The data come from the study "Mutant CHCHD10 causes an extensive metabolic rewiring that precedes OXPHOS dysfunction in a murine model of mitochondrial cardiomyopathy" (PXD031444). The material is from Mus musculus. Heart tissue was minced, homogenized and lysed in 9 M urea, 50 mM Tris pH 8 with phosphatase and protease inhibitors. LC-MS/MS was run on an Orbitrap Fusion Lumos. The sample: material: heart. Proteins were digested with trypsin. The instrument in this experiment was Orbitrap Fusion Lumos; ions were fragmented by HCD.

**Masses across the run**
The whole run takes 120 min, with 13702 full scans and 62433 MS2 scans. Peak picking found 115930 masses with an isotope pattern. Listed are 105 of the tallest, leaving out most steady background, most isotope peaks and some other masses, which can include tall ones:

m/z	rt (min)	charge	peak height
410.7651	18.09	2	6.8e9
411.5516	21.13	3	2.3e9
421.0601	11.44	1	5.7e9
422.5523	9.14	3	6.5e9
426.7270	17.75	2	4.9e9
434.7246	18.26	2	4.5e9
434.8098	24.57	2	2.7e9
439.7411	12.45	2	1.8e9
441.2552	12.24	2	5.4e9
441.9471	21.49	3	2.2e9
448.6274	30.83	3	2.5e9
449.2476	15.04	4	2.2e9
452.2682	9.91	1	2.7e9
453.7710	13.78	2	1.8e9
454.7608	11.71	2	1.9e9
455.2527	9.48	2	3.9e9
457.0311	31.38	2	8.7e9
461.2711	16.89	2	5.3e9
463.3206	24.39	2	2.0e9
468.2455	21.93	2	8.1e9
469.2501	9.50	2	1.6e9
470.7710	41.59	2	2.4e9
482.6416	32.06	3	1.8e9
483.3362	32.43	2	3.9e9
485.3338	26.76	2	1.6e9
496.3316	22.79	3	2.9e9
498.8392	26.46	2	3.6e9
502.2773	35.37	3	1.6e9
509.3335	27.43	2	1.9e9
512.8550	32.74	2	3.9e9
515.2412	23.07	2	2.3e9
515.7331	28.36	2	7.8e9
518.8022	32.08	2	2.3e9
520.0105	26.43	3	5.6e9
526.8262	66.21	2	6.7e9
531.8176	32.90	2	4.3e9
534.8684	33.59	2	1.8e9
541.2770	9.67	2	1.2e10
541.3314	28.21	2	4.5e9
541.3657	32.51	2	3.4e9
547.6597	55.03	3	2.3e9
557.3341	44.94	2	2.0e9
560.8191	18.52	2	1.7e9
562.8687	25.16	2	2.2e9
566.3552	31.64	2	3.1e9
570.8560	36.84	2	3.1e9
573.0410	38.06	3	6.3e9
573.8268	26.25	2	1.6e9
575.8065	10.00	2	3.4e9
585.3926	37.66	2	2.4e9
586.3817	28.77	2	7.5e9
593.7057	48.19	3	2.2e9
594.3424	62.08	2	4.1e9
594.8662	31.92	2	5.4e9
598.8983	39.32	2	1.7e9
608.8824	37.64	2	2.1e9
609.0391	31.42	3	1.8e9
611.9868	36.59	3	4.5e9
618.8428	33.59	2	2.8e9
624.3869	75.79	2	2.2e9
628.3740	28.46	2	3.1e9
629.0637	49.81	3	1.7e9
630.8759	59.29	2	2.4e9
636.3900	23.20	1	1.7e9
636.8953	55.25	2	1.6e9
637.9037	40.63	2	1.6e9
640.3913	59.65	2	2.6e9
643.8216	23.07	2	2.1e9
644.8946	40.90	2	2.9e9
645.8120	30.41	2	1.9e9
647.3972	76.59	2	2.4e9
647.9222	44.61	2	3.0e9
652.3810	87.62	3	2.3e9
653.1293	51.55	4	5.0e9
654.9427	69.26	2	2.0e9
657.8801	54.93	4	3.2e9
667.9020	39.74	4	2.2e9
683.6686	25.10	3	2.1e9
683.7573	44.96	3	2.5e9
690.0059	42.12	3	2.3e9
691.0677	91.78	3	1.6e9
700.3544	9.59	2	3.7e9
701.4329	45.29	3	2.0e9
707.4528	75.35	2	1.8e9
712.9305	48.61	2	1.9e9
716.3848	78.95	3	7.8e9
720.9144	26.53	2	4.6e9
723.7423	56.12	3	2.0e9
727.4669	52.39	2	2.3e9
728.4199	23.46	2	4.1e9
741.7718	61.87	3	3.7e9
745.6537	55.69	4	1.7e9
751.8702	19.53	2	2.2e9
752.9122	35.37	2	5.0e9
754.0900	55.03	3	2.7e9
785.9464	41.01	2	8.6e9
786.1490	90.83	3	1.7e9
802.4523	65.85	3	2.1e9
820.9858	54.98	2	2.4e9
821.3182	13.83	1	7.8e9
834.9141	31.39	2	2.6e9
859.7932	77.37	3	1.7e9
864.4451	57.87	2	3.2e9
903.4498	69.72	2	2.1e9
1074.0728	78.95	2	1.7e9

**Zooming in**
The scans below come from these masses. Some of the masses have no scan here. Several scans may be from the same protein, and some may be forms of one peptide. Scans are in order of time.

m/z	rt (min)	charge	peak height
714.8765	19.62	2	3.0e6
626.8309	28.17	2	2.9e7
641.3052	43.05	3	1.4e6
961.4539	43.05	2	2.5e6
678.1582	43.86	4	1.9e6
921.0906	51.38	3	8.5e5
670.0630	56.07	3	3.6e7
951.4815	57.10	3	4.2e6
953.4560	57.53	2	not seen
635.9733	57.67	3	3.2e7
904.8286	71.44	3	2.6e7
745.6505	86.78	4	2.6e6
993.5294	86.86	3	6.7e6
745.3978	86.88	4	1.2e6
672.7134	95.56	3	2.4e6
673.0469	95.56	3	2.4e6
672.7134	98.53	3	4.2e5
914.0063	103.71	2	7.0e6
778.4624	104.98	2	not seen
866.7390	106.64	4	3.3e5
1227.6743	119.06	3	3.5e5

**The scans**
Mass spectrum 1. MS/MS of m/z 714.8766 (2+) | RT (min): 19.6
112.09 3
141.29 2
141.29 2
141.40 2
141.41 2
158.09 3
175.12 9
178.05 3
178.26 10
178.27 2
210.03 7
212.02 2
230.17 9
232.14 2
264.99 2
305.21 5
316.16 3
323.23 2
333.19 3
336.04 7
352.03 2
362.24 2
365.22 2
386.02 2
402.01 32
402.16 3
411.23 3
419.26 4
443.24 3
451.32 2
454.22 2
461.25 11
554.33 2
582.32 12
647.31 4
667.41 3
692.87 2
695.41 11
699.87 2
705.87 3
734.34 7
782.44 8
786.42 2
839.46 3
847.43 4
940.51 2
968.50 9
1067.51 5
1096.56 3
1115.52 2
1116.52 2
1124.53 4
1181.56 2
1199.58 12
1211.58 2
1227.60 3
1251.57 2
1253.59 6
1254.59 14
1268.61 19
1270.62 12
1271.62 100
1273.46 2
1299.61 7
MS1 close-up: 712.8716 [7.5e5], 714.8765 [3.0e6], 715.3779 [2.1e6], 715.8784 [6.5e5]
Peaks accounted for: {"immonium R-NH3": 112.09, "y1-NH3": 158.09, "y1": 175.12, "y2": 232.14, "cleaved tag": 305.21, "y3-NH3": 316.16, "y3": 333.19, "b1": 362.24, "int(SGEQ)": 402.16, "b2": 419.26, "y4-H2O": 443.24, "y4": 461.25, "a3": 554.33, "b3": 582.32, "y6": 647.31, "a4": 667.41, "b4": 695.41, "prec-H2O++": 705.87, "y7": 734.34, "b5": 782.44, "b6": 839.46, "y8": 847.43, "a7": 940.51, "b7": 968.50, "y10": 1067.51, "b8": 1096.56}
Peptide: [TMTpro]-GGYISGEQTGR
Estimated confidence: 0.99
Protein: Peroxisomal acyl-coenzyme A oxidase 3 (Acox3, Q9EPL9)

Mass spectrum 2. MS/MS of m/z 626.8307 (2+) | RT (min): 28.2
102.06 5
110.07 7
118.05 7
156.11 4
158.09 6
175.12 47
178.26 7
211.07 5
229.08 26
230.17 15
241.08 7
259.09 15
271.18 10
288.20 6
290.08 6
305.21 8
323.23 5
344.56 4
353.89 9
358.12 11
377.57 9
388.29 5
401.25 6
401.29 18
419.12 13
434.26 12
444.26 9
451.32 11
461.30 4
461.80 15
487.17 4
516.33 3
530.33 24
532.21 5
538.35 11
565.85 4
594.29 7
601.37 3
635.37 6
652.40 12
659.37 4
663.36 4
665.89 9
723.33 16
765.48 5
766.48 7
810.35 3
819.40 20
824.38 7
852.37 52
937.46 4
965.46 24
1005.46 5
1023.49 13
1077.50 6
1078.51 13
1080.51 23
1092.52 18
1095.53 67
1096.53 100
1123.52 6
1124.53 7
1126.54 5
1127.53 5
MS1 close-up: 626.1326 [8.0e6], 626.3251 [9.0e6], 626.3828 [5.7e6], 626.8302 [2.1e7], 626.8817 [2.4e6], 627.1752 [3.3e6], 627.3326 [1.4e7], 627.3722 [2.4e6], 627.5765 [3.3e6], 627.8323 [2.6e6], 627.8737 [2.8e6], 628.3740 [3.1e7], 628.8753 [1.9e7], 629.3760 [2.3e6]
Peaks accounted for: {"immonium E": 102.06, "y1-NH3": 158.09, "y1": 175.12, "y2-NH3": 271.18, "y2": 288.20, "cleaved tag": 305.21, "y3": 401.29, "int(C[Carbamidomethyl]EE)": 419.12, "b1": 434.26, "y4": 530.33, "int(C[Carbamidomethyl]EEI)": 532.21, "b2": 594.29, "y5": 659.37, "b3": 723.33, "y6": 819.40, "a4": 824.38, "b4": 852.37, "a5": 937.46, "b5": 965.46}
Peptide: [TMTpro]-EC[Carbamidomethyl]EEIIR
Estimated confidence: 0.99
Protein: Fibrinogen beta chain (Fgb, Q8K0E8)

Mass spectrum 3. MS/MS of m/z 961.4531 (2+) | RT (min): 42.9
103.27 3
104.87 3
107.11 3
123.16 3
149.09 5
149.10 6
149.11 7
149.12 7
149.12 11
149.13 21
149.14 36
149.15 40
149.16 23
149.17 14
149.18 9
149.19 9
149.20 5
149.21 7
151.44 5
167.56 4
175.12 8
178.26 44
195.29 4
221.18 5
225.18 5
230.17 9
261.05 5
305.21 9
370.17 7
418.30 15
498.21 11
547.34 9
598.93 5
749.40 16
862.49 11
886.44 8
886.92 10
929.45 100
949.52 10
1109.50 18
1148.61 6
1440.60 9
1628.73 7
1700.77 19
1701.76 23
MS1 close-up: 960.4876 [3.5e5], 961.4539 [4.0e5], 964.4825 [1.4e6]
Peaks accounted for: {"y1": 175.12, "cleaved tag": 305.21, "b1": 418.30, "y3": 498.21, "b2": 547.34, "b4": 749.40, "b5": 862.49, "prec-CH4SO++": 929.45, "b6": 949.52, "y9-CH4SO": 1109.50, "b8": 1148.61, "y12-CH4SO": 1440.60}
Peptide: [TMTpro]-LESDISAQM[Oxidation]EYC[Carbamidomethyl]R
Estimated confidence: 0.90
Protein: Fibrinogen beta chain (Fgb, Q8K0E8)

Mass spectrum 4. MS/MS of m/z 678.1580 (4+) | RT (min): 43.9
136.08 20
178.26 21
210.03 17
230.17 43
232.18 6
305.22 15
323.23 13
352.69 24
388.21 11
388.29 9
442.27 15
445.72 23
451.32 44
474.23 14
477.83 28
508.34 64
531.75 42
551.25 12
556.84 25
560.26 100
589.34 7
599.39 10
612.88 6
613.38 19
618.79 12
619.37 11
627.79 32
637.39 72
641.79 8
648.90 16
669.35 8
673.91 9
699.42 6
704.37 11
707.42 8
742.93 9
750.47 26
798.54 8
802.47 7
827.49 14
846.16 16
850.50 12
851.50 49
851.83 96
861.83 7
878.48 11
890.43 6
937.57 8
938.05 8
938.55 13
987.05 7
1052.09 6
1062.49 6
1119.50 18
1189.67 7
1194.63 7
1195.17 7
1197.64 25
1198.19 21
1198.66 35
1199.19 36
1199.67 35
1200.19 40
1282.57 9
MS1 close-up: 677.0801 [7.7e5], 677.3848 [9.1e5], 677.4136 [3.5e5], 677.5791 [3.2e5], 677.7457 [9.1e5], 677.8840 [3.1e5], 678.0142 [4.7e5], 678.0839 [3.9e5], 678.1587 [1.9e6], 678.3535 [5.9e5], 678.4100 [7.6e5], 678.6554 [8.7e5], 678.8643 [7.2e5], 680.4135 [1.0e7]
Peaks accounted for: {"cleaved tag": 305.22, "y1": 451.32, "y3++": 477.83, "b5++": 556.84, "b6++": 613.38, "b7++": 648.90, "prec-NH3++++": 673.91, "b8++": 699.42, "y7++": 707.42, "y8++": 742.93, "b11++": 878.48, "y13++": 987.05}
Peptide: [TMTpro]-K[TMTpro]GFGNIATNEDAK[TMTpro]K[TMTpro]
Estimated confidence: 0.90
Protein: Fibrinogen beta chain (Fgb, Q8K0E8)

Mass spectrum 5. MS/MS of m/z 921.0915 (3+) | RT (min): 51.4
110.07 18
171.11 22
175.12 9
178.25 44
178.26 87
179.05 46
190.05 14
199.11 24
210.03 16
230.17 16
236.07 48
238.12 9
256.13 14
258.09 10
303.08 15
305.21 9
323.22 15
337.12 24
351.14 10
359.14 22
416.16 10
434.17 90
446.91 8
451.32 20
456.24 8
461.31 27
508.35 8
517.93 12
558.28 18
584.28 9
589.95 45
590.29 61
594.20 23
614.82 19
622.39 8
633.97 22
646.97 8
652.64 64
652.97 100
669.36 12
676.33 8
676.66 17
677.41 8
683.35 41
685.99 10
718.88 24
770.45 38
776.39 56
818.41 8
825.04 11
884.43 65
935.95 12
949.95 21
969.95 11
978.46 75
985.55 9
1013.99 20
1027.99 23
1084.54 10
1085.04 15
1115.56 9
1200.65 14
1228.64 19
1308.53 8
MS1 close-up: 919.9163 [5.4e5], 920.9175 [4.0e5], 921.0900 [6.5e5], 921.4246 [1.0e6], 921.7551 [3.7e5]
Peaks accounted for: {"immonium H": 110.07, "int(PT-CO)": 171.11, "y1": 179.05, "int(PT)": 199.11, "y2": 236.07, "int(PTG-H2O)": 238.12, "int(PTG)": 256.13, "int(C[Carbamidomethyl]P)": 258.09, "cleaved tag": 305.21, "y3": 337.12, "int(C[Carbamidomethyl]PT)": 359.14, "y4-H2O": 416.16, "y4": 434.17, "b1": 461.31, "b8++": 558.28, "y5": 594.20, "b9++": 614.82, "b10++": 683.35, "b11++": 718.88, "b4": 770.45, "b12++": 776.39, "b14++": 884.43, "b15++": 949.95, "b16-NH3++": 969.95, "b16++": 978.46, "b17++": 1027.99, "b18++": 1084.54, "b18++ isotope": 1085.04, "b8": 1115.56, "a9": 1200.65, "b9": 1228.64}
Peptide: [TMTpro]-RPPDAGGC[Carbamidomethyl]LHADTDMGVLC[Carbamidomethyl]PTGC[Carbamidomethyl]
Estimated confidence: 0.99
Protein: Fibrinogen beta chain (Fgb, Q8K0E8)

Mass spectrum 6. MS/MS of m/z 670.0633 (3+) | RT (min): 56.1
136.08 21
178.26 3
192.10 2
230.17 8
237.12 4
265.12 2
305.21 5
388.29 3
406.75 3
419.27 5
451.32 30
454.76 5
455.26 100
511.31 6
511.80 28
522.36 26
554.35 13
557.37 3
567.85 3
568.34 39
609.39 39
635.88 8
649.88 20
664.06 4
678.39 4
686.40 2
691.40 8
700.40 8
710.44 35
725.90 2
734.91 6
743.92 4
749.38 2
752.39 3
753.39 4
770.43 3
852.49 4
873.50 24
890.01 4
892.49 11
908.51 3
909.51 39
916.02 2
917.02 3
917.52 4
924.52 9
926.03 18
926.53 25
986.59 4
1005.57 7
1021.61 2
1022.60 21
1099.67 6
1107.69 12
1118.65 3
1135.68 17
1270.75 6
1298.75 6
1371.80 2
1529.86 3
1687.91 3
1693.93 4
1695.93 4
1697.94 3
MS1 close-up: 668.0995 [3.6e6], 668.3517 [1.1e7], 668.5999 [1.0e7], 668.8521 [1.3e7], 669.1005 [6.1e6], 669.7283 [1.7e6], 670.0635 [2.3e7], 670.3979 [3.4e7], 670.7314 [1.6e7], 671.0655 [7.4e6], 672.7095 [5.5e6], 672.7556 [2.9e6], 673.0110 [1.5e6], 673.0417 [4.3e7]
Peaks accounted for: {"immonium Y": 136.08, "int(YT-CO)": 237.12, "int(YT)": 265.12, "cleaved tag": 305.21, "y1": 451.32, "b5++": 455.26, "b6++": 511.80, "y2": 522.36, "b2-NH3": 557.37, "b7++": 568.34, "y3": 609.39, "b8++": 649.88, "prec-H2O+++": 664.06, "b9-H2O++": 691.40, "b9++": 700.40, "y4": 710.44, "b10-H2O++": 734.91, "b10++": 743.92, "b11-H2O++": 770.43, "y5": 873.50, "b5-NH3": 892.49, "b5": 909.51, "y6": 986.59, "b6-NH3": 1005.57, "b6": 1022.60, "y7": 1099.67, "a7": 1107.69, "b7-NH3": 1118.65, "b7": 1135.68, "a8": 1270.75, "b8": 1298.75, "y11-H2O": 1529.86}
Peptide: [TMTpro]-RIYGDIIYTSAK[TMTpro]
Estimated confidence: 0.99
Protein: Succinate-semialdehyde dehydrogenase, mitochondrial (Aldh5a1, Q8BWF0)

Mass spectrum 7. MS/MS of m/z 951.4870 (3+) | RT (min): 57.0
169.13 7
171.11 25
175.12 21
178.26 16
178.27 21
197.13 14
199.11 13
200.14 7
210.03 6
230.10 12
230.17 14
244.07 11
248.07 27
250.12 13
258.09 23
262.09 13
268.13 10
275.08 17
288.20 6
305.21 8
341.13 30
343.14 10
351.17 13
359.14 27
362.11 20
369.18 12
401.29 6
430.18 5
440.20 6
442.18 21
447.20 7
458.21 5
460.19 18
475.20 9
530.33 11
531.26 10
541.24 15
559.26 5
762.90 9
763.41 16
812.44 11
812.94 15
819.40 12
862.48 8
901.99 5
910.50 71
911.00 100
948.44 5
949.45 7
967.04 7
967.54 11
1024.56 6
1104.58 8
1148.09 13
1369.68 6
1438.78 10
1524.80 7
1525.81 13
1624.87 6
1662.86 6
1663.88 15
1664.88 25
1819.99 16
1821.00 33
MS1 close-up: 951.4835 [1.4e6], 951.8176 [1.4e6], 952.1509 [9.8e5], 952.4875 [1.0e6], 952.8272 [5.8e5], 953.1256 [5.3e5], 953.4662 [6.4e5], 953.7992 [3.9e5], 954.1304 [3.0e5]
Against scan 2, this peptide measures about 1599.79 Da heavier. Recurring here: that scan's y1, y2, y3, y4 and y6.
Peaks accounted for: {"a2": 171.11, "y1": 175.12, "b2": 199.11, "y2": 288.20, "cleaved tag": 305.21, "b3-H2O": 341.13, "b3": 359.14, "int(SC[Carbamidomethyl]N)": 362.11, "y3": 401.29, "b4-H2O": 442.18, "int(PC[Carbamidomethyl]TV)": 458.21, "b4": 460.19, "int(SC[Carbamidomethyl]NI)": 475.20, "y4": 530.33, "a5": 531.26, "b5-H2O": 541.24, "b5": 559.26, "y10++": 762.90, "y10++ isotope": 763.41, "y11++": 812.44, "y11++ isotope": 812.94, "y6": 819.40, "y13-NH3++": 901.99, "y13++": 910.50, "y13++ isotope": 911.00, "y7": 948.44, "y14++": 967.04, "y14++ isotope": 967.54, "y10": 1524.80, "y10 isotope": 1525.81, "y13": 1819.99, "y13 isotope": 1821.00}
Peptide: TPC[Carbamidomethyl]TVSC[Carbamidomethyl]NIPVVSGK[TMTpro]EC[Carbamidomethyl]EEIIR
Estimated confidence: 0.99
Protein: Fibrinogen beta chain (Fgb, Q8K0E8)

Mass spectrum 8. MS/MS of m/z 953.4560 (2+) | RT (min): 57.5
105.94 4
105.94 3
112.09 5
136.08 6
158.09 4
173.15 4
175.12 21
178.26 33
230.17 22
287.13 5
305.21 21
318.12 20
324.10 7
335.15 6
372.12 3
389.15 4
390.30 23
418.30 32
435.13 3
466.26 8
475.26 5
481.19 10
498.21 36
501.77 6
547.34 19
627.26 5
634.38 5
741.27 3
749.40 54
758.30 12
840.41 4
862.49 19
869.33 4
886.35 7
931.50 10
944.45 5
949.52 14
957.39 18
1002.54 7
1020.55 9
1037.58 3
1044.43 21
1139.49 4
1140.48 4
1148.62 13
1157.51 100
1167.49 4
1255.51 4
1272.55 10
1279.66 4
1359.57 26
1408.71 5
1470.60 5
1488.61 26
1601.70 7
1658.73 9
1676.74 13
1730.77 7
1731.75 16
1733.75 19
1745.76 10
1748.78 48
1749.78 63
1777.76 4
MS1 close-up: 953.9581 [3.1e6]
Compared with scan 3, the neutral mass is about 15.99 Da lighter. The peaks in common include that scan's b1, b2, b4, b5, b6, b8, y1 and y3.
Peaks accounted for: {"immonium R-NH3": 112.09, "immonium Y": 136.08, "y1-NH3": 158.09, "y1": 175.12, "int(SAQ)": 287.13, "cleaved tag": 305.21, "y2-NH3": 318.12, "int(YC[Carbamidomethyl])": 324.10, "y2": 335.15, "int(QME)": 389.15, "a1": 390.30, "b1": 418.30, "y3-NH3": 481.19, "y3": 498.21, "b2": 547.34, "y4": 627.26, "b3": 634.38, "y5-NH3": 741.27, "b4": 749.40, "y5": 758.30, "b5": 862.49, "y6-NH3": 869.33, "y6": 886.35, "b6-H2O": 931.50, "prec-H2O++": 944.45, "b6": 949.52, "y7": 957.39, "b7-H2O": 1002.54, "b7": 1020.55, "y8": 1044.43, "y9-H2O": 1139.49, "y9-NH3": 1140.48, "b8": 1148.62, "y9": 1157.51, "y10-NH3": 1255.51, "y10": 1272.55, "b9": 1279.66, "y11": 1359.57, "b10": 1408.71, "y12-H2O": 1470.60, "y12": 1488.61}
Peptide: [TMTpro]-LESDISAQMEYC[Carbamidomethyl]R
Estimated confidence: 0.99
Protein: Fibrinogen beta chain (Fgb, Q8K0E8)

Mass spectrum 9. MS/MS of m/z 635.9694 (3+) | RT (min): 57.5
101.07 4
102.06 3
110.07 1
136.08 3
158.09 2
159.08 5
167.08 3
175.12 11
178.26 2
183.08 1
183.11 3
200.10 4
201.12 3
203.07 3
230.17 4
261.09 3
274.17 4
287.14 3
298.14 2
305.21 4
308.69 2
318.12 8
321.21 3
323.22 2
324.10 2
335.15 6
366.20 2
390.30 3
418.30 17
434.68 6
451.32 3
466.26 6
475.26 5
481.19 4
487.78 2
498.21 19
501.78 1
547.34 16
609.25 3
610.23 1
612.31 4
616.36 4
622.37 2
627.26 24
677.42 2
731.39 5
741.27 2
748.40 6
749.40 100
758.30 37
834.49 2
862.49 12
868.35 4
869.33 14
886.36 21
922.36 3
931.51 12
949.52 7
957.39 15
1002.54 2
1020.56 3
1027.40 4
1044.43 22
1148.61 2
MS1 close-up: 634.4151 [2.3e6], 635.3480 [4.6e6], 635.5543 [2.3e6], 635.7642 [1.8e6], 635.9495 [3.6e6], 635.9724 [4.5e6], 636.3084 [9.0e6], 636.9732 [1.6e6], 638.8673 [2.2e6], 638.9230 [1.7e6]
The same neutral mass as scan 8, at another charge and at about the same time. The peaks in common include that scan's y1, y2, y3, y4, y5, y6, y7 and y8.
Peaks accounted for: {"immonium Q": 101.07, "immonium E": 102.06, "immonium Y": 136.08, "y1-NH3": 158.09, "int(SA)": 159.08, "y1": 175.12, "int(IS-H2O)": 183.11, "int(AQ)": 200.10, "int(IS)": 201.12, "int(SD)": 203.07, "int(ME)": 261.09, "int(SAQ)": 287.14, "cleaved tag": 305.21, "y2-NH3": 318.12, "int(YC[Carbamidomethyl])": 324.10, "y2": 335.15, "a1": 390.30, "b1": 418.30, "y6-H2O++": 434.68, "y3-NH3": 481.19, "y3": 498.21, "b2": 547.34, "y4-H2O": 609.25, "y4-NH3": 610.23, "b3-H2O": 616.36, "y4": 627.26, "b4-H2O": 731.39, "y5-NH3": 741.27, "b4": 749.40, "y5": 758.30, "a5": 834.49, "b5": 862.49, "y6-H2O": 868.35, "y6-NH3": 869.33, "y6": 886.36, "b6-H2O": 931.51, "b6": 949.52, "y7": 957.39, "b7-H2O": 1002.54, "b7": 1020.56, "y8-NH3": 1027.40, "y8": 1044.43, "b8": 1148.61}
Peptide: [TMTpro]-LESDISAQMEYC[Carbamidomethyl]R
Estimated confidence: 0.90
Protein: Fibrinogen beta chain (Fgb, Q8K0E8)

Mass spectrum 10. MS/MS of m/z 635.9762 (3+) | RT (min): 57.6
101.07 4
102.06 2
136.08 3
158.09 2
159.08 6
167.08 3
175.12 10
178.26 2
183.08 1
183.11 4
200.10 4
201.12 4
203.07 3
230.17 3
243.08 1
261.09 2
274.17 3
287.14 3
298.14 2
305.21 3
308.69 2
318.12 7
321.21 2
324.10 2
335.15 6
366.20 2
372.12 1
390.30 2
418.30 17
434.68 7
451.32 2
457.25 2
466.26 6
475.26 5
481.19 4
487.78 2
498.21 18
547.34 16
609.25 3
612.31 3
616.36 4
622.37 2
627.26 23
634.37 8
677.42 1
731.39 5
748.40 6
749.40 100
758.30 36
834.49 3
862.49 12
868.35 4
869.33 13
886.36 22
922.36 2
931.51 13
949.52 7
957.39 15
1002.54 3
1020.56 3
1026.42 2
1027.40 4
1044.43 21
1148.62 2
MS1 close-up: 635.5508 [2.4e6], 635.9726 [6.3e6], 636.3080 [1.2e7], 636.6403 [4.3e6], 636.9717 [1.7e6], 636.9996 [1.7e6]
The same neutral mass as scan 8, in a different charge state and at about the same time. Recurring here: that scan's y1, y2, y3, y4, y5, y6, y7 and y8.
Peaks accounted for: {"immonium Q": 101.07, "immonium E": 102.06, "immonium Y": 136.08, "y1-NH3": 158.09, "int(SA)": 159.08, "y1": 175.12, "int(IS-H2O)": 183.11, "int(AQ)": 200.10, "int(IS)": 201.12, "int(SD)": 203.07, "int(ME-H2O)": 243.08, "int(ME)": 261.09, "int(SAQ)": 287.14, "cleaved tag": 305.21, "y2-NH3": 318.12, "int(YC[Carbamidomethyl])": 324.10, "y2": 335.15, "a1": 390.30, "b1": 418.30, "y6-H2O++": 434.68, "y3-NH3": 481.19, "y3": 498.21, "b2": 547.34, "y4-H2O": 609.25, "b3-H2O": 616.36, "y4": 627.26, "b3": 634.37, "b4-H2O": 731.39, "b4": 749.40, "y5": 758.30, "a5": 834.49, "b5": 862.49, "y6-H2O": 868.35, "y6-NH3": 869.33, "y6": 886.36, "b6-H2O": 931.51, "b6": 949.52, "y7": 957.39, "b7-H2O": 1002.54, "b7": 1020.56, "y8-H2O": 1026.42, "y8-NH3": 1027.40, "y8": 1044.43, "b8": 1148.62}
Peptide: [TMTpro]-LESDISAQMEYC[Carbamidomethyl]R
Estimated confidence: 0.99
Protein: Fibrinogen beta chain (Fgb, Q8K0E8)

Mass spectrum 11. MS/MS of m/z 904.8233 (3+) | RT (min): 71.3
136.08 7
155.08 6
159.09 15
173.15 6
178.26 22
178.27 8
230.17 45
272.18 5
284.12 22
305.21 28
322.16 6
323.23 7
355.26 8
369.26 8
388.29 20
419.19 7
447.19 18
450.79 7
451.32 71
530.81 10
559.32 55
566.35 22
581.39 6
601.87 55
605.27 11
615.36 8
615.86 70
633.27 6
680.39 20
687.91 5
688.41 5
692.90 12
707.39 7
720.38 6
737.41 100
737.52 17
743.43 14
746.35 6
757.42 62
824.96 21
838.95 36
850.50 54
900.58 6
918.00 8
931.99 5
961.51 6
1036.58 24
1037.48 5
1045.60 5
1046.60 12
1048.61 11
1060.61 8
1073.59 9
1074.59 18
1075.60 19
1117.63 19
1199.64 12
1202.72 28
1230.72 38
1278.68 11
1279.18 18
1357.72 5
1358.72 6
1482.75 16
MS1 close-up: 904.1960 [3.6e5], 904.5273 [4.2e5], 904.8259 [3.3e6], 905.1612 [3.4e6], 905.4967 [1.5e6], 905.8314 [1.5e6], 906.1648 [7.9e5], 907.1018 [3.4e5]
Peaks accounted for: {"immonium Y": 136.08, "int(PG)": 155.08, "immonium W": 159.09, "int(PGE)": 284.12, "cleaved tag": 305.21, "b1++": 369.26, "int(PGEY)": 447.19, "b2++": 450.79, "y1": 451.32, "b3++": 530.81, "b4++": 559.32, "y2": 566.35, "b5++": 615.86, "int(PGEYW)": 633.27, "y3": 680.39, "b7++": 692.90, "y4-NH3": 720.38, "y4": 737.41, "b1": 737.52, "int(PGEYWL)": 746.35, "b8++": 757.42, "b9++": 838.95, "y5": 850.50, "b2": 900.58, "b10++": 931.99, "y6": 1036.58, "b3": 1060.61, "b4": 1117.63, "y7": 1199.64, "a5": 1202.72, "b5": 1230.72, "y10": 1482.75}
Peptide: [TMTpro]-K[TMTpro]YC[Carbamidomethyl]GLPGEYWLGNDK[TMTpro]
Estimated confidence: 0.90
Protein: Fibrinogen beta chain (Fgb, Q8K0E8)

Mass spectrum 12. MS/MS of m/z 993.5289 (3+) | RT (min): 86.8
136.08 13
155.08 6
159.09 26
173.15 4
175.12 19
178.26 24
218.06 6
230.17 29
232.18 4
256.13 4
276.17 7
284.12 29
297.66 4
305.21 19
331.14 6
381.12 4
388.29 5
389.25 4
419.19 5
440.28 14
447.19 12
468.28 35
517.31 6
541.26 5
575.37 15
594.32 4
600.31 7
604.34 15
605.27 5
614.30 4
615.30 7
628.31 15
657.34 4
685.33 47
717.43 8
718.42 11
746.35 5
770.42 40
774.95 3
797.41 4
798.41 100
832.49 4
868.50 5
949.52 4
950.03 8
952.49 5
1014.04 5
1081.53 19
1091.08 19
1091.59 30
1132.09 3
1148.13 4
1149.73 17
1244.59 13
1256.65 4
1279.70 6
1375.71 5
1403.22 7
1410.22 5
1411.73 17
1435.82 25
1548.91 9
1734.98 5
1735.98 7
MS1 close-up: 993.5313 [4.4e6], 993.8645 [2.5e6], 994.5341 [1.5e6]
Peaks accounted for: {"immonium Y": 136.08, "int(PG)": 155.08, "immonium W": 159.09, "y1": 175.12, "int(C[Carbamidomethyl]G)": 218.06, "y2": 276.17, "int(PGE)": 284.12, "cleaved tag": 305.21, "int(C[Carbamidomethyl]GL)": 331.14, "y3": 389.25, "a1": 440.28, "int(PGEY)": 447.19, "b1": 468.28, "y4": 517.31, "y7++": 575.37, "a2": 600.31, "y5": 604.34, "b2": 628.31, "a3": 657.34, "b3": 685.33, "y6": 717.43, "y10++": 718.42, "int(PGEYWL)": 746.35, "a4": 770.42, "y11++": 774.95, "b4": 798.41, "y13++": 949.52, "y13++ isotope": 950.03, "b6": 952.49, "y14++": 1014.04, "b7": 1081.53, "y16++": 1091.08, "y16++ isotope": 1091.59, "y7": 1149.73, "b8": 1244.59, "y10": 1435.82, "y11": 1548.91, "y12": 1734.98, "y12 isotope": 1735.98}
Peptide: [TMTpro]-YC[Carbamidomethyl]GLPGEYWLGNDK[TMTpro]ISQLTR
Estimated confidence: 0.99
Protein: Fibrinogen beta chain (Fgb, Q8K0E8)

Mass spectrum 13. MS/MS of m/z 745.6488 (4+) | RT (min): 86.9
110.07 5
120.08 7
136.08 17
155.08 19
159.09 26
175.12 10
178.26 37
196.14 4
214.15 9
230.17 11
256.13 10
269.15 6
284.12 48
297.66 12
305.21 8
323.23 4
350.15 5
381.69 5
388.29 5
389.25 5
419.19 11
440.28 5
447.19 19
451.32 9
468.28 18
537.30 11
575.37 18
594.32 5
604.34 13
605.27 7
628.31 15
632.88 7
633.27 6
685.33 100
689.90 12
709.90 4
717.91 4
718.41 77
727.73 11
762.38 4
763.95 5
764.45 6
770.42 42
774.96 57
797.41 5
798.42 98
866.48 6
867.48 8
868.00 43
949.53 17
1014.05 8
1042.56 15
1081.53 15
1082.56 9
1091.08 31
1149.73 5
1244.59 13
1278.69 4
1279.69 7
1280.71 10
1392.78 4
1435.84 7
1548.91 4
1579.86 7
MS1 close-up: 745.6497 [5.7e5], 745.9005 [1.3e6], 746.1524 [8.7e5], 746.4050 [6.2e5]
Peaks accounted for: {"immonium Y": 136.08, "int(PG)": 155.08, "immonium W": 159.09, "y1": 175.12, "int(PGE)": 284.12, "cleaved tag": 305.21, "int(YW)": 350.15, "y3": 389.25, "a1": 440.28, "int(PGEY)": 447.19, "b1": 468.28, "y7++": 575.37, "y5": 604.34, "b2": 628.31, "y8++": 632.88, "int(PGEYW)": 633.27, "b3": 685.33, "y9++": 689.90, "y10-NH3++": 709.90, "y10++": 718.41, "y16+++": 727.73, "a4": 770.42, "y11++": 774.96, "b4": 798.42, "y12++": 868.00, "y13++": 949.53, "y14++": 1014.05, "y15++": 1042.56, "b7": 1081.53, "y16++": 1091.08, "y7": 1149.73, "b8": 1244.59, "y11": 1548.91}
Peptide: [TMTpro]-YC[Carbamidomethyl]GLPGEYWLGNDK[TMTpro]ISQLTR picked at isotope +1
Estimated confidence: 0.99
Protein: Fibrinogen beta chain (Fgb, Q8K0E8)

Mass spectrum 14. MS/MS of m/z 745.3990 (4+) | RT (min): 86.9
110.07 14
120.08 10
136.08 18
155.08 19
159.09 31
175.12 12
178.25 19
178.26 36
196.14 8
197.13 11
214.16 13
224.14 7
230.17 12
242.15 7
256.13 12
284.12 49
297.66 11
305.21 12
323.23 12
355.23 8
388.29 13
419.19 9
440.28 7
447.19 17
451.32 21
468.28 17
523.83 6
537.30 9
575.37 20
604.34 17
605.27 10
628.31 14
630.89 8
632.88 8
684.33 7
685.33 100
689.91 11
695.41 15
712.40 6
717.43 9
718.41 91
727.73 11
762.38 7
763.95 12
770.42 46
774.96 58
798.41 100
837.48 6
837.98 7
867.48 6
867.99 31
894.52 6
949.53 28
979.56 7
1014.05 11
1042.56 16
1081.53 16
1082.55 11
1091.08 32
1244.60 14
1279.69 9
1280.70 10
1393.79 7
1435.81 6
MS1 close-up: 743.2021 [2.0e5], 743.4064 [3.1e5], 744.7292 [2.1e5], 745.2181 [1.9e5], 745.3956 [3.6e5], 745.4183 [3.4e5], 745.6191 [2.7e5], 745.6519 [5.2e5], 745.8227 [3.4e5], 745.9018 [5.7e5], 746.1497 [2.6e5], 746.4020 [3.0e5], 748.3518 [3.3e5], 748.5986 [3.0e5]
Same neutral mass as scan 12, in a different charge state and at about the same time. Recurring here: scan 12's y6, y7++, y10, y10++, y11++, y13++, y14++ and y16++.
Peaks accounted for: {"immonium Y": 136.08, "int(PG)": 155.08, "immonium W": 159.09, "y1": 175.12, "int(QL-CO)": 214.16, "int(QL)": 242.15, "int(PGE)": 284.12, "cleaved tag": 305.21, "a1": 440.28, "int(PGEY)": 447.19, "b1": 468.28, "y7++": 575.37, "y5": 604.34, "b2": 628.31, "y8++": 632.88, "b3": 685.33, "y9++": 689.91, "y6": 717.43, "y10++": 718.41, "y16+++": 727.73, "a4": 770.42, "y11++": 774.96, "b4": 798.41, "y12++": 867.99, "y13++": 949.53, "y14++": 1014.05, "y15++": 1042.56, "b7": 1081.53, "y16++": 1091.08, "b8": 1244.60, "y10": 1435.81}
Peptide: [TMTpro]-YC[Carbamidomethyl]GLPGEYWLGNDK[TMTpro]ISQLTR
Estimated confidence: 0.99
Protein: Fibrinogen beta chain (Fgb, Q8K0E8)

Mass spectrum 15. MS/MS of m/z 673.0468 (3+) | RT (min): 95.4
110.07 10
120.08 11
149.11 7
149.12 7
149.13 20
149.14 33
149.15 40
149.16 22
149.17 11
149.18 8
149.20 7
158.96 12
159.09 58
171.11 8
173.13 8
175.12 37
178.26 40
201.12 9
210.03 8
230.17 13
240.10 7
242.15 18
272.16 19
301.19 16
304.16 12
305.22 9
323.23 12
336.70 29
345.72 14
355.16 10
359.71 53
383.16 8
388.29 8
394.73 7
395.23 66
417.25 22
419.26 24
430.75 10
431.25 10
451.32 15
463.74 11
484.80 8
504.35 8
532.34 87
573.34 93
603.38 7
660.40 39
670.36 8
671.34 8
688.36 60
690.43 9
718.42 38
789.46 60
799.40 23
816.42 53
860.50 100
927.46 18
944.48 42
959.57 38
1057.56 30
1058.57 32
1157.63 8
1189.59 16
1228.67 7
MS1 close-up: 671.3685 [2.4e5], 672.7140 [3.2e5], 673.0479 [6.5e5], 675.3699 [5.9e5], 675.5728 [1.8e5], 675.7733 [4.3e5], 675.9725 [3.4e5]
Peaks accounted for: {"immonium W": 159.09, "int(AV)": 171.11, "y1": 175.12, "int(LQ)": 242.15, "y2": 304.16, "cleaved tag": 305.22, "y3": 417.25, "b1": 419.26, "y8-H2O++": 463.74, "a2": 504.35, "b2": 532.34, "y5": 573.34, "y6-H2O": 670.36, "y6-NH3": 671.34, "y6": 688.36, "a3": 690.43, "b3": 718.42, "b4": 789.46, "y7-NH3": 799.40, "y7": 816.42, "b5": 860.50, "y8-NH3": 927.46, "y8": 944.48, "b6": 959.57, "y9": 1057.56, "y9 isotope": 1058.57}
Peptide: [TMTpro]-NLWAAVLQQN[Deamidated]GVLER picked at isotope +1
Estimated confidence: 0.90
Protein: Peroxisomal acyl-coenzyme A oxidase 3 (Acox3, Q9EPL9)

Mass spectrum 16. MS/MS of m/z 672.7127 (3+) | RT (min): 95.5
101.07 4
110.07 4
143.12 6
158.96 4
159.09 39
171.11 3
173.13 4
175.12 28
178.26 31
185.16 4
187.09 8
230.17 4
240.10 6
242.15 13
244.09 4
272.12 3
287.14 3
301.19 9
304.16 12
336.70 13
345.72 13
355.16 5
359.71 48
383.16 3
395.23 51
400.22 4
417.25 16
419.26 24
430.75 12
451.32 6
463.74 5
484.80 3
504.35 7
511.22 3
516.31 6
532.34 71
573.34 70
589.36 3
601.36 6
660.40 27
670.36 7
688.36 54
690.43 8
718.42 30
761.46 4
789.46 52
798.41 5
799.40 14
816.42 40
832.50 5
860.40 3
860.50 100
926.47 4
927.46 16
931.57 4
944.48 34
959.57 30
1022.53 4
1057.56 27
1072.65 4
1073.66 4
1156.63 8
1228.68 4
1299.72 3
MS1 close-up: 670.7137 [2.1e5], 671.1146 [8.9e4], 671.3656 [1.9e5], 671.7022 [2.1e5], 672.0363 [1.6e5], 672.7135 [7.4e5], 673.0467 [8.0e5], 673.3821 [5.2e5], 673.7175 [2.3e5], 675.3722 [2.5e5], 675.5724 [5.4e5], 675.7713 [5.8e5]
Peaks accounted for: {"immonium Q": 101.07, "int(AV-CO)": 143.12, "immonium W": 159.09, "int(AV)": 171.11, "y1": 175.12, "int(LQ)": 242.15, "int(QN[Deamidated])": 244.09, "int(N[Deamidated]GV)": 272.12, "y2-NH3": 287.14, "y2": 304.16, "y3-NH3": 400.22, "y3": 417.25, "b1": 419.26, "y8-H2O++": 463.74, "a2": 504.35, "y4": 516.31, "b2": 532.34, "y5": 573.34, "y6-H2O": 670.36, "y6": 688.36, "a3": 690.43, "b3": 718.42, "a4": 761.46, "b4": 789.46, "y7-H2O": 798.41, "y7-NH3": 799.40, "y7": 816.42, "a5": 832.50, "b5": 860.50, "y8-H2O": 926.47, "y8-NH3": 927.46, "a6": 931.57, "y8": 944.48, "b6": 959.57, "y9": 1057.56, "b7": 1072.65, "b7 isotope": 1073.66, "y10": 1156.63}
Peptide: [TMTpro]-NLWAAVLQQN[Deamidated]GVLER
Estimated confidence: 0.99
Protein: Peroxisomal acyl-coenzyme A oxidase 3 (Acox3, Q9EPL9)

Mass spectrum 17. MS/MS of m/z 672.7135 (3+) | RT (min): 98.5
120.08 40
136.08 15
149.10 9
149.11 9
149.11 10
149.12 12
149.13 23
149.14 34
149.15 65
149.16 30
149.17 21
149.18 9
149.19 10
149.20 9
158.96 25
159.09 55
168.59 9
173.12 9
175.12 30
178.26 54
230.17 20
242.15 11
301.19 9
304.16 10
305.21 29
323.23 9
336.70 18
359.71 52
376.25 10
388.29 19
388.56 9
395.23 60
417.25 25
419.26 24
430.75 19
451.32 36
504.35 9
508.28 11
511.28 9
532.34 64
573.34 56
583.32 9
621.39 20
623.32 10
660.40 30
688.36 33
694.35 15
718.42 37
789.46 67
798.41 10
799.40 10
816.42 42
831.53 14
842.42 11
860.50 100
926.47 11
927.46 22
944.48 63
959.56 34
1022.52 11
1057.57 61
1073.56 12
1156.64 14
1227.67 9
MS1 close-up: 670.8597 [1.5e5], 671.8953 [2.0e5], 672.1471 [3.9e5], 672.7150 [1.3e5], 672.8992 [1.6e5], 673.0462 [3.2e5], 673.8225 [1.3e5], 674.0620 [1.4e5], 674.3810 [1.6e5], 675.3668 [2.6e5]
The same precursor as scan 16, but 3 min later. Shared peaks include scan 16's y2, y3, y5, y6, y7, y8, y9 and y10.
Peaks accounted for: {"immonium W": 159.09, "y1": 175.12, "int(LQ)": 242.15, "y2": 304.16, "cleaved tag": 305.21, "y3": 417.25, "b1": 419.26, "a2": 504.35, "b2": 532.34, "y5": 573.34, "y6": 688.36, "b3": 718.42, "b4": 789.46, "y7-H2O": 798.41, "y7-NH3": 799.40, "y7": 816.42, "b5": 860.50, "y8-H2O": 926.47, "y8-NH3": 927.46, "y8": 944.48, "b6": 959.56, "y9": 1057.57, "y10": 1156.64, "y11": 1227.67}
Peptide: [TMTpro]-NLWAAVLQQN[Deamidated]GVLER
Estimated confidence: 0.99
Protein: Peroxisomal acyl-coenzyme A oxidase 3 (Acox3, Q9EPL9)

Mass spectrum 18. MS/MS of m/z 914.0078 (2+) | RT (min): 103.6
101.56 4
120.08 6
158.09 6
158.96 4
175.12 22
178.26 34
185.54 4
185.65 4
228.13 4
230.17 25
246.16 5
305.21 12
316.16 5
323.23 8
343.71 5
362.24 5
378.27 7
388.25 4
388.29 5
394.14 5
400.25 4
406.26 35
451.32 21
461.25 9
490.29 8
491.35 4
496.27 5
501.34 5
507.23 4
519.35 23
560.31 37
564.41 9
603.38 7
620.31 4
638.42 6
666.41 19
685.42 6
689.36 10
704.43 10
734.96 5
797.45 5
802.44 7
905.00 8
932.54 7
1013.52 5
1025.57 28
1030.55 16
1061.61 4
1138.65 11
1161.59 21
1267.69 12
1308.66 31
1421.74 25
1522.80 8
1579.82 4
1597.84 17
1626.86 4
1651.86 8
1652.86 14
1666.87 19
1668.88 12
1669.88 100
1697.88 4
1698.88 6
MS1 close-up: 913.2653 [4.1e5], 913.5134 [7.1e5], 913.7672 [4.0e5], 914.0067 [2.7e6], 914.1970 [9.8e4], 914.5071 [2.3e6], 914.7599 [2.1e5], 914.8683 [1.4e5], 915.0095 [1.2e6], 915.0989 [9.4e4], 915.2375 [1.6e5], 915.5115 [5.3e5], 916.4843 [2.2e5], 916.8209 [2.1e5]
Peaks accounted for: {"immonium F": 120.08, "y1-NH3": 158.09, "y1": 175.12, "int(VQ)": 228.13, "y2": 246.16, "cleaved tag": 305.21, "y3-NH3": 316.16, "a1": 378.27, "int(FMD)": 394.14, "b1": 406.26, "y4": 461.25, "a2": 491.35, "b2-H2O": 501.34, "int(IFMD)": 507.23, "b2": 519.35, "y5": 560.31, "a3": 638.42, "b3": 666.41, "y6": 689.36, "b4": 797.45, "y7": 802.44, "prec-H2O++": 905.00, "y9-NH3": 1013.52, "b6": 1025.57, "y9": 1030.55, "b7": 1138.65, "y10": 1161.59, "b8": 1267.69, "y11": 1308.66, "y12": 1421.74}
Peptide: [TMTpro]-TIFMDLIEVQSAR
Estimated confidence: 0.99
Protein: Peroxisomal acyl-coenzyme A oxidase 3 (Acox3, Q9EPL9)

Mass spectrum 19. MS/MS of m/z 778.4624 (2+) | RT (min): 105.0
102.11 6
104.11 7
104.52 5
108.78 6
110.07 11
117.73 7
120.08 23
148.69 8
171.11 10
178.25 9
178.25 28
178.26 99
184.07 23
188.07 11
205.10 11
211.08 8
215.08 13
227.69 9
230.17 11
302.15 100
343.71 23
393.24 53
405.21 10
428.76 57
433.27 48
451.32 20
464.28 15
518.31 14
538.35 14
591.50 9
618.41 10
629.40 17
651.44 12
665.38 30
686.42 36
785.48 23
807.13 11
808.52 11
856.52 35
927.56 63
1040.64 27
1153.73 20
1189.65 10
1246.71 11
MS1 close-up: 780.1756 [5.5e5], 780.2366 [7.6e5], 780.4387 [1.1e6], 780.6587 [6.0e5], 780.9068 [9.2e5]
Peaks accounted for: {"y1": 205.10, "y2": 302.15, "b1": 433.27, "b3": 629.40, "b4": 686.42, "b5": 785.48, "b6": 856.52, "b7": 927.56, "b8": 1040.64, "b9": 1153.73}
Peptide: [TMTpro]-QPVGVAAIITPW
Estimated confidence: 0.99
Protein: Succinate-semialdehyde dehydrogenase, mitochondrial (Aldh5a1, Q8BWF0)

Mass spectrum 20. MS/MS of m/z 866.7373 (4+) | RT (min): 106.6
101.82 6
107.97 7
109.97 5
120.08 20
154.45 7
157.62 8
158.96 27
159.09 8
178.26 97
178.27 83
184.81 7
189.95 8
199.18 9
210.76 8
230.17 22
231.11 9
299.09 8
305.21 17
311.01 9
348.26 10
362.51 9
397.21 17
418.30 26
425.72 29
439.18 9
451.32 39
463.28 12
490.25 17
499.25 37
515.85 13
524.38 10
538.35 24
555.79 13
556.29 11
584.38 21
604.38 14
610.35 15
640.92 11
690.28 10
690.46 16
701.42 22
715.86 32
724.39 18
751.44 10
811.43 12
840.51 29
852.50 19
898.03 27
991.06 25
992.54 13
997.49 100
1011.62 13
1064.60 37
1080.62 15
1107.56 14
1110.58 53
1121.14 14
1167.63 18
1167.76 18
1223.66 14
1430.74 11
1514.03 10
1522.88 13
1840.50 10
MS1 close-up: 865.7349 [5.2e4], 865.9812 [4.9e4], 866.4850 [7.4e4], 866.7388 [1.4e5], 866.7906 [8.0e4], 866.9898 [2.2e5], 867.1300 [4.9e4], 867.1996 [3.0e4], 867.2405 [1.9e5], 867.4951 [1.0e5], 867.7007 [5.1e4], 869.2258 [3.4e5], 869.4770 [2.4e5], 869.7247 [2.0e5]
Peaks accounted for: {"immonium F": 120.08, "immonium W": 159.09, "cleaved tag": 305.21, "a1": 348.26, "y1": 451.32, "b2": 463.28, "y3++": 515.85, "y4++": 584.38, "b3": 610.35, "y5++": 640.92, "y6++": 690.46, "b4": 724.39, "b5": 811.43, "y9++": 840.51, "y10++": 898.03, "y11++": 991.06, "b7": 997.49, "y12++": 1064.60, "b8": 1110.58, "y13++": 1121.14, "y4": 1167.76, "b9": 1223.66}
Peptide: [TMTpro]-ASFNSGELLLFWDGQDVIHFK[TMTpro]K[TMTpro]
Estimated confidence: 0.99
Protein: Peroxisomal acyl-coenzyme A oxidase 3 (Acox3, Q9EPL9)

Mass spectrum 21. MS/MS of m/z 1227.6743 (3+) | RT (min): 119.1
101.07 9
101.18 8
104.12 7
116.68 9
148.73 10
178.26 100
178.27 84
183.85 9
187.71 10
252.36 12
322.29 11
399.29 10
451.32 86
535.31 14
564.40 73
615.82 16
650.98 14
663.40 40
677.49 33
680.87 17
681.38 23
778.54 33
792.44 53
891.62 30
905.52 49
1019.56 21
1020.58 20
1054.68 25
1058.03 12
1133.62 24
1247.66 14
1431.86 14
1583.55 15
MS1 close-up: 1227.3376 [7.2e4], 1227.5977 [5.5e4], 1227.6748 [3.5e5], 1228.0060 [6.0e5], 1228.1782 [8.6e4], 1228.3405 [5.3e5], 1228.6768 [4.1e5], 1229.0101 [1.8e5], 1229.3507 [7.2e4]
Peaks accounted for: {"immonium Q": 101.07, "y1": 451.32, "y2": 564.40, "b4": 663.40, "y3": 677.49, "y4": 778.54, "b5": 792.44, "y5": 891.62, "b6": 905.52, "b7": 1019.56, "y6": 1054.68, "b8": 1133.62, "b9": 1247.66}
Peptide: [TMTpro]-SSIAELNNNIQSVSDTSSVTFQYLTLLK[TMTpro]
Estimated confidence: 0.90
Protein: Fibrinogen beta chain (Fgb, Q8K0E8)

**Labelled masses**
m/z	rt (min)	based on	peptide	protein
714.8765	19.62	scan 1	[TMTpro]-GGYISGEQTGR	Acox3
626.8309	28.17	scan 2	[TMTpro]-EC[Carbamidomethyl]EEIIR	Fgb
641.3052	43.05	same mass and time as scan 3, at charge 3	[TMTpro]-LESDISAQM[Oxidation]EYC[Carbamidomethyl]R	Fgb
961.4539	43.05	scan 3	[TMTpro]-LESDISAQM[Oxidation]EYC[Carbamidomethyl]R	Fgb
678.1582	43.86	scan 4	[TMTpro]-K[TMTpro]GFGNIATNEDAK[TMTpro]K[TMTpro]	Fgb
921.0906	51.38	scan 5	[TMTpro]-RPPDAGGC[Carbamidomethyl]LHADTDMGVLC[Carbamidomethyl]PTGC[Carbamidomethyl]	Fgb
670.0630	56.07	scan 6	[TMTpro]-RIYGDIIYTSAK[TMTpro]	Aldh5a1
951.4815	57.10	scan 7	TPC[Carbamidomethyl]TVSC[Carbamidomethyl]NIPVVSGK[TMTpro]EC[Carbamidomethyl]EEIIR	Fgb
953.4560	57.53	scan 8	[TMTpro]-LESDISAQMEYC[Carbamidomethyl]R	Fgb
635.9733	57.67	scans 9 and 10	[TMTpro]-LESDISAQMEYC[Carbamidomethyl]R	Fgb
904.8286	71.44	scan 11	[TMTpro]-K[TMTpro]YC[Carbamidomethyl]GLPGEYWLGNDK[TMTpro]	Fgb
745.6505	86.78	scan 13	[TMTpro]-YC[Carbamidomethyl]GLPGEYWLGNDK[TMTpro]ISQLTR picked at isotope +1	Fgb
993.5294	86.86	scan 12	[TMTpro]-YC[Carbamidomethyl]GLPGEYWLGNDK[TMTpro]ISQLTR	Fgb
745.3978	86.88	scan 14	[TMTpro]-YC[Carbamidomethyl]GLPGEYWLGNDK[TMTpro]ISQLTR	Fgb
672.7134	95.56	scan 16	[TMTpro]-NLWAAVLQQN[Deamidated]GVLER	Acox3
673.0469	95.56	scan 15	[TMTpro]-NLWAAVLQQN[Deamidated]GVLER picked at isotope +1	Acox3
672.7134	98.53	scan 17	[TMTpro]-NLWAAVLQQN[Deamidated]GVLER	Acox3
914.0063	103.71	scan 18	[TMTpro]-TIFMDLIEVQSAR	Acox3
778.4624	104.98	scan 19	[TMTpro]-QPVGVAAIITPW	Aldh5a1
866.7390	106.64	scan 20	[TMTpro]-ASFNSGELLLFWDGQDVIHFK[TMTpro]K[TMTpro]	Acox3
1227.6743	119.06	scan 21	[TMTpro]-SSIAELNNNIQSVSDTSSVTFQYLTLLK[TMTpro]	Fgb

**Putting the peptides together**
- Scans 1, 15, 16, 17, 18 and 20: 4 peptides of Peroxisomal acyl-coenzyme A oxidase 3 (Acox3, Q9EPL9). These scans cover residues 28-49, 372-384, 610-620 and 665-679 of its 700 residues.
- Scans 2, 3, 4, 5, 7, 8, 9, 10, 11, 12, 13, 14 and 21: 8 peptides of Fibrinogen beta chain (Fgb, Q8K0E8). These scans cover residues 78-100, 115-142, 202-236 and 291-324 of its 481 residues.
- Scans 6 and 19: 2 peptides of Succinate-semialdehyde dehydrogenase, mitochondrial (Aldh5a1, Q8BWF0). These scans cover residues 161-172 and 181-192 of its 523 residues.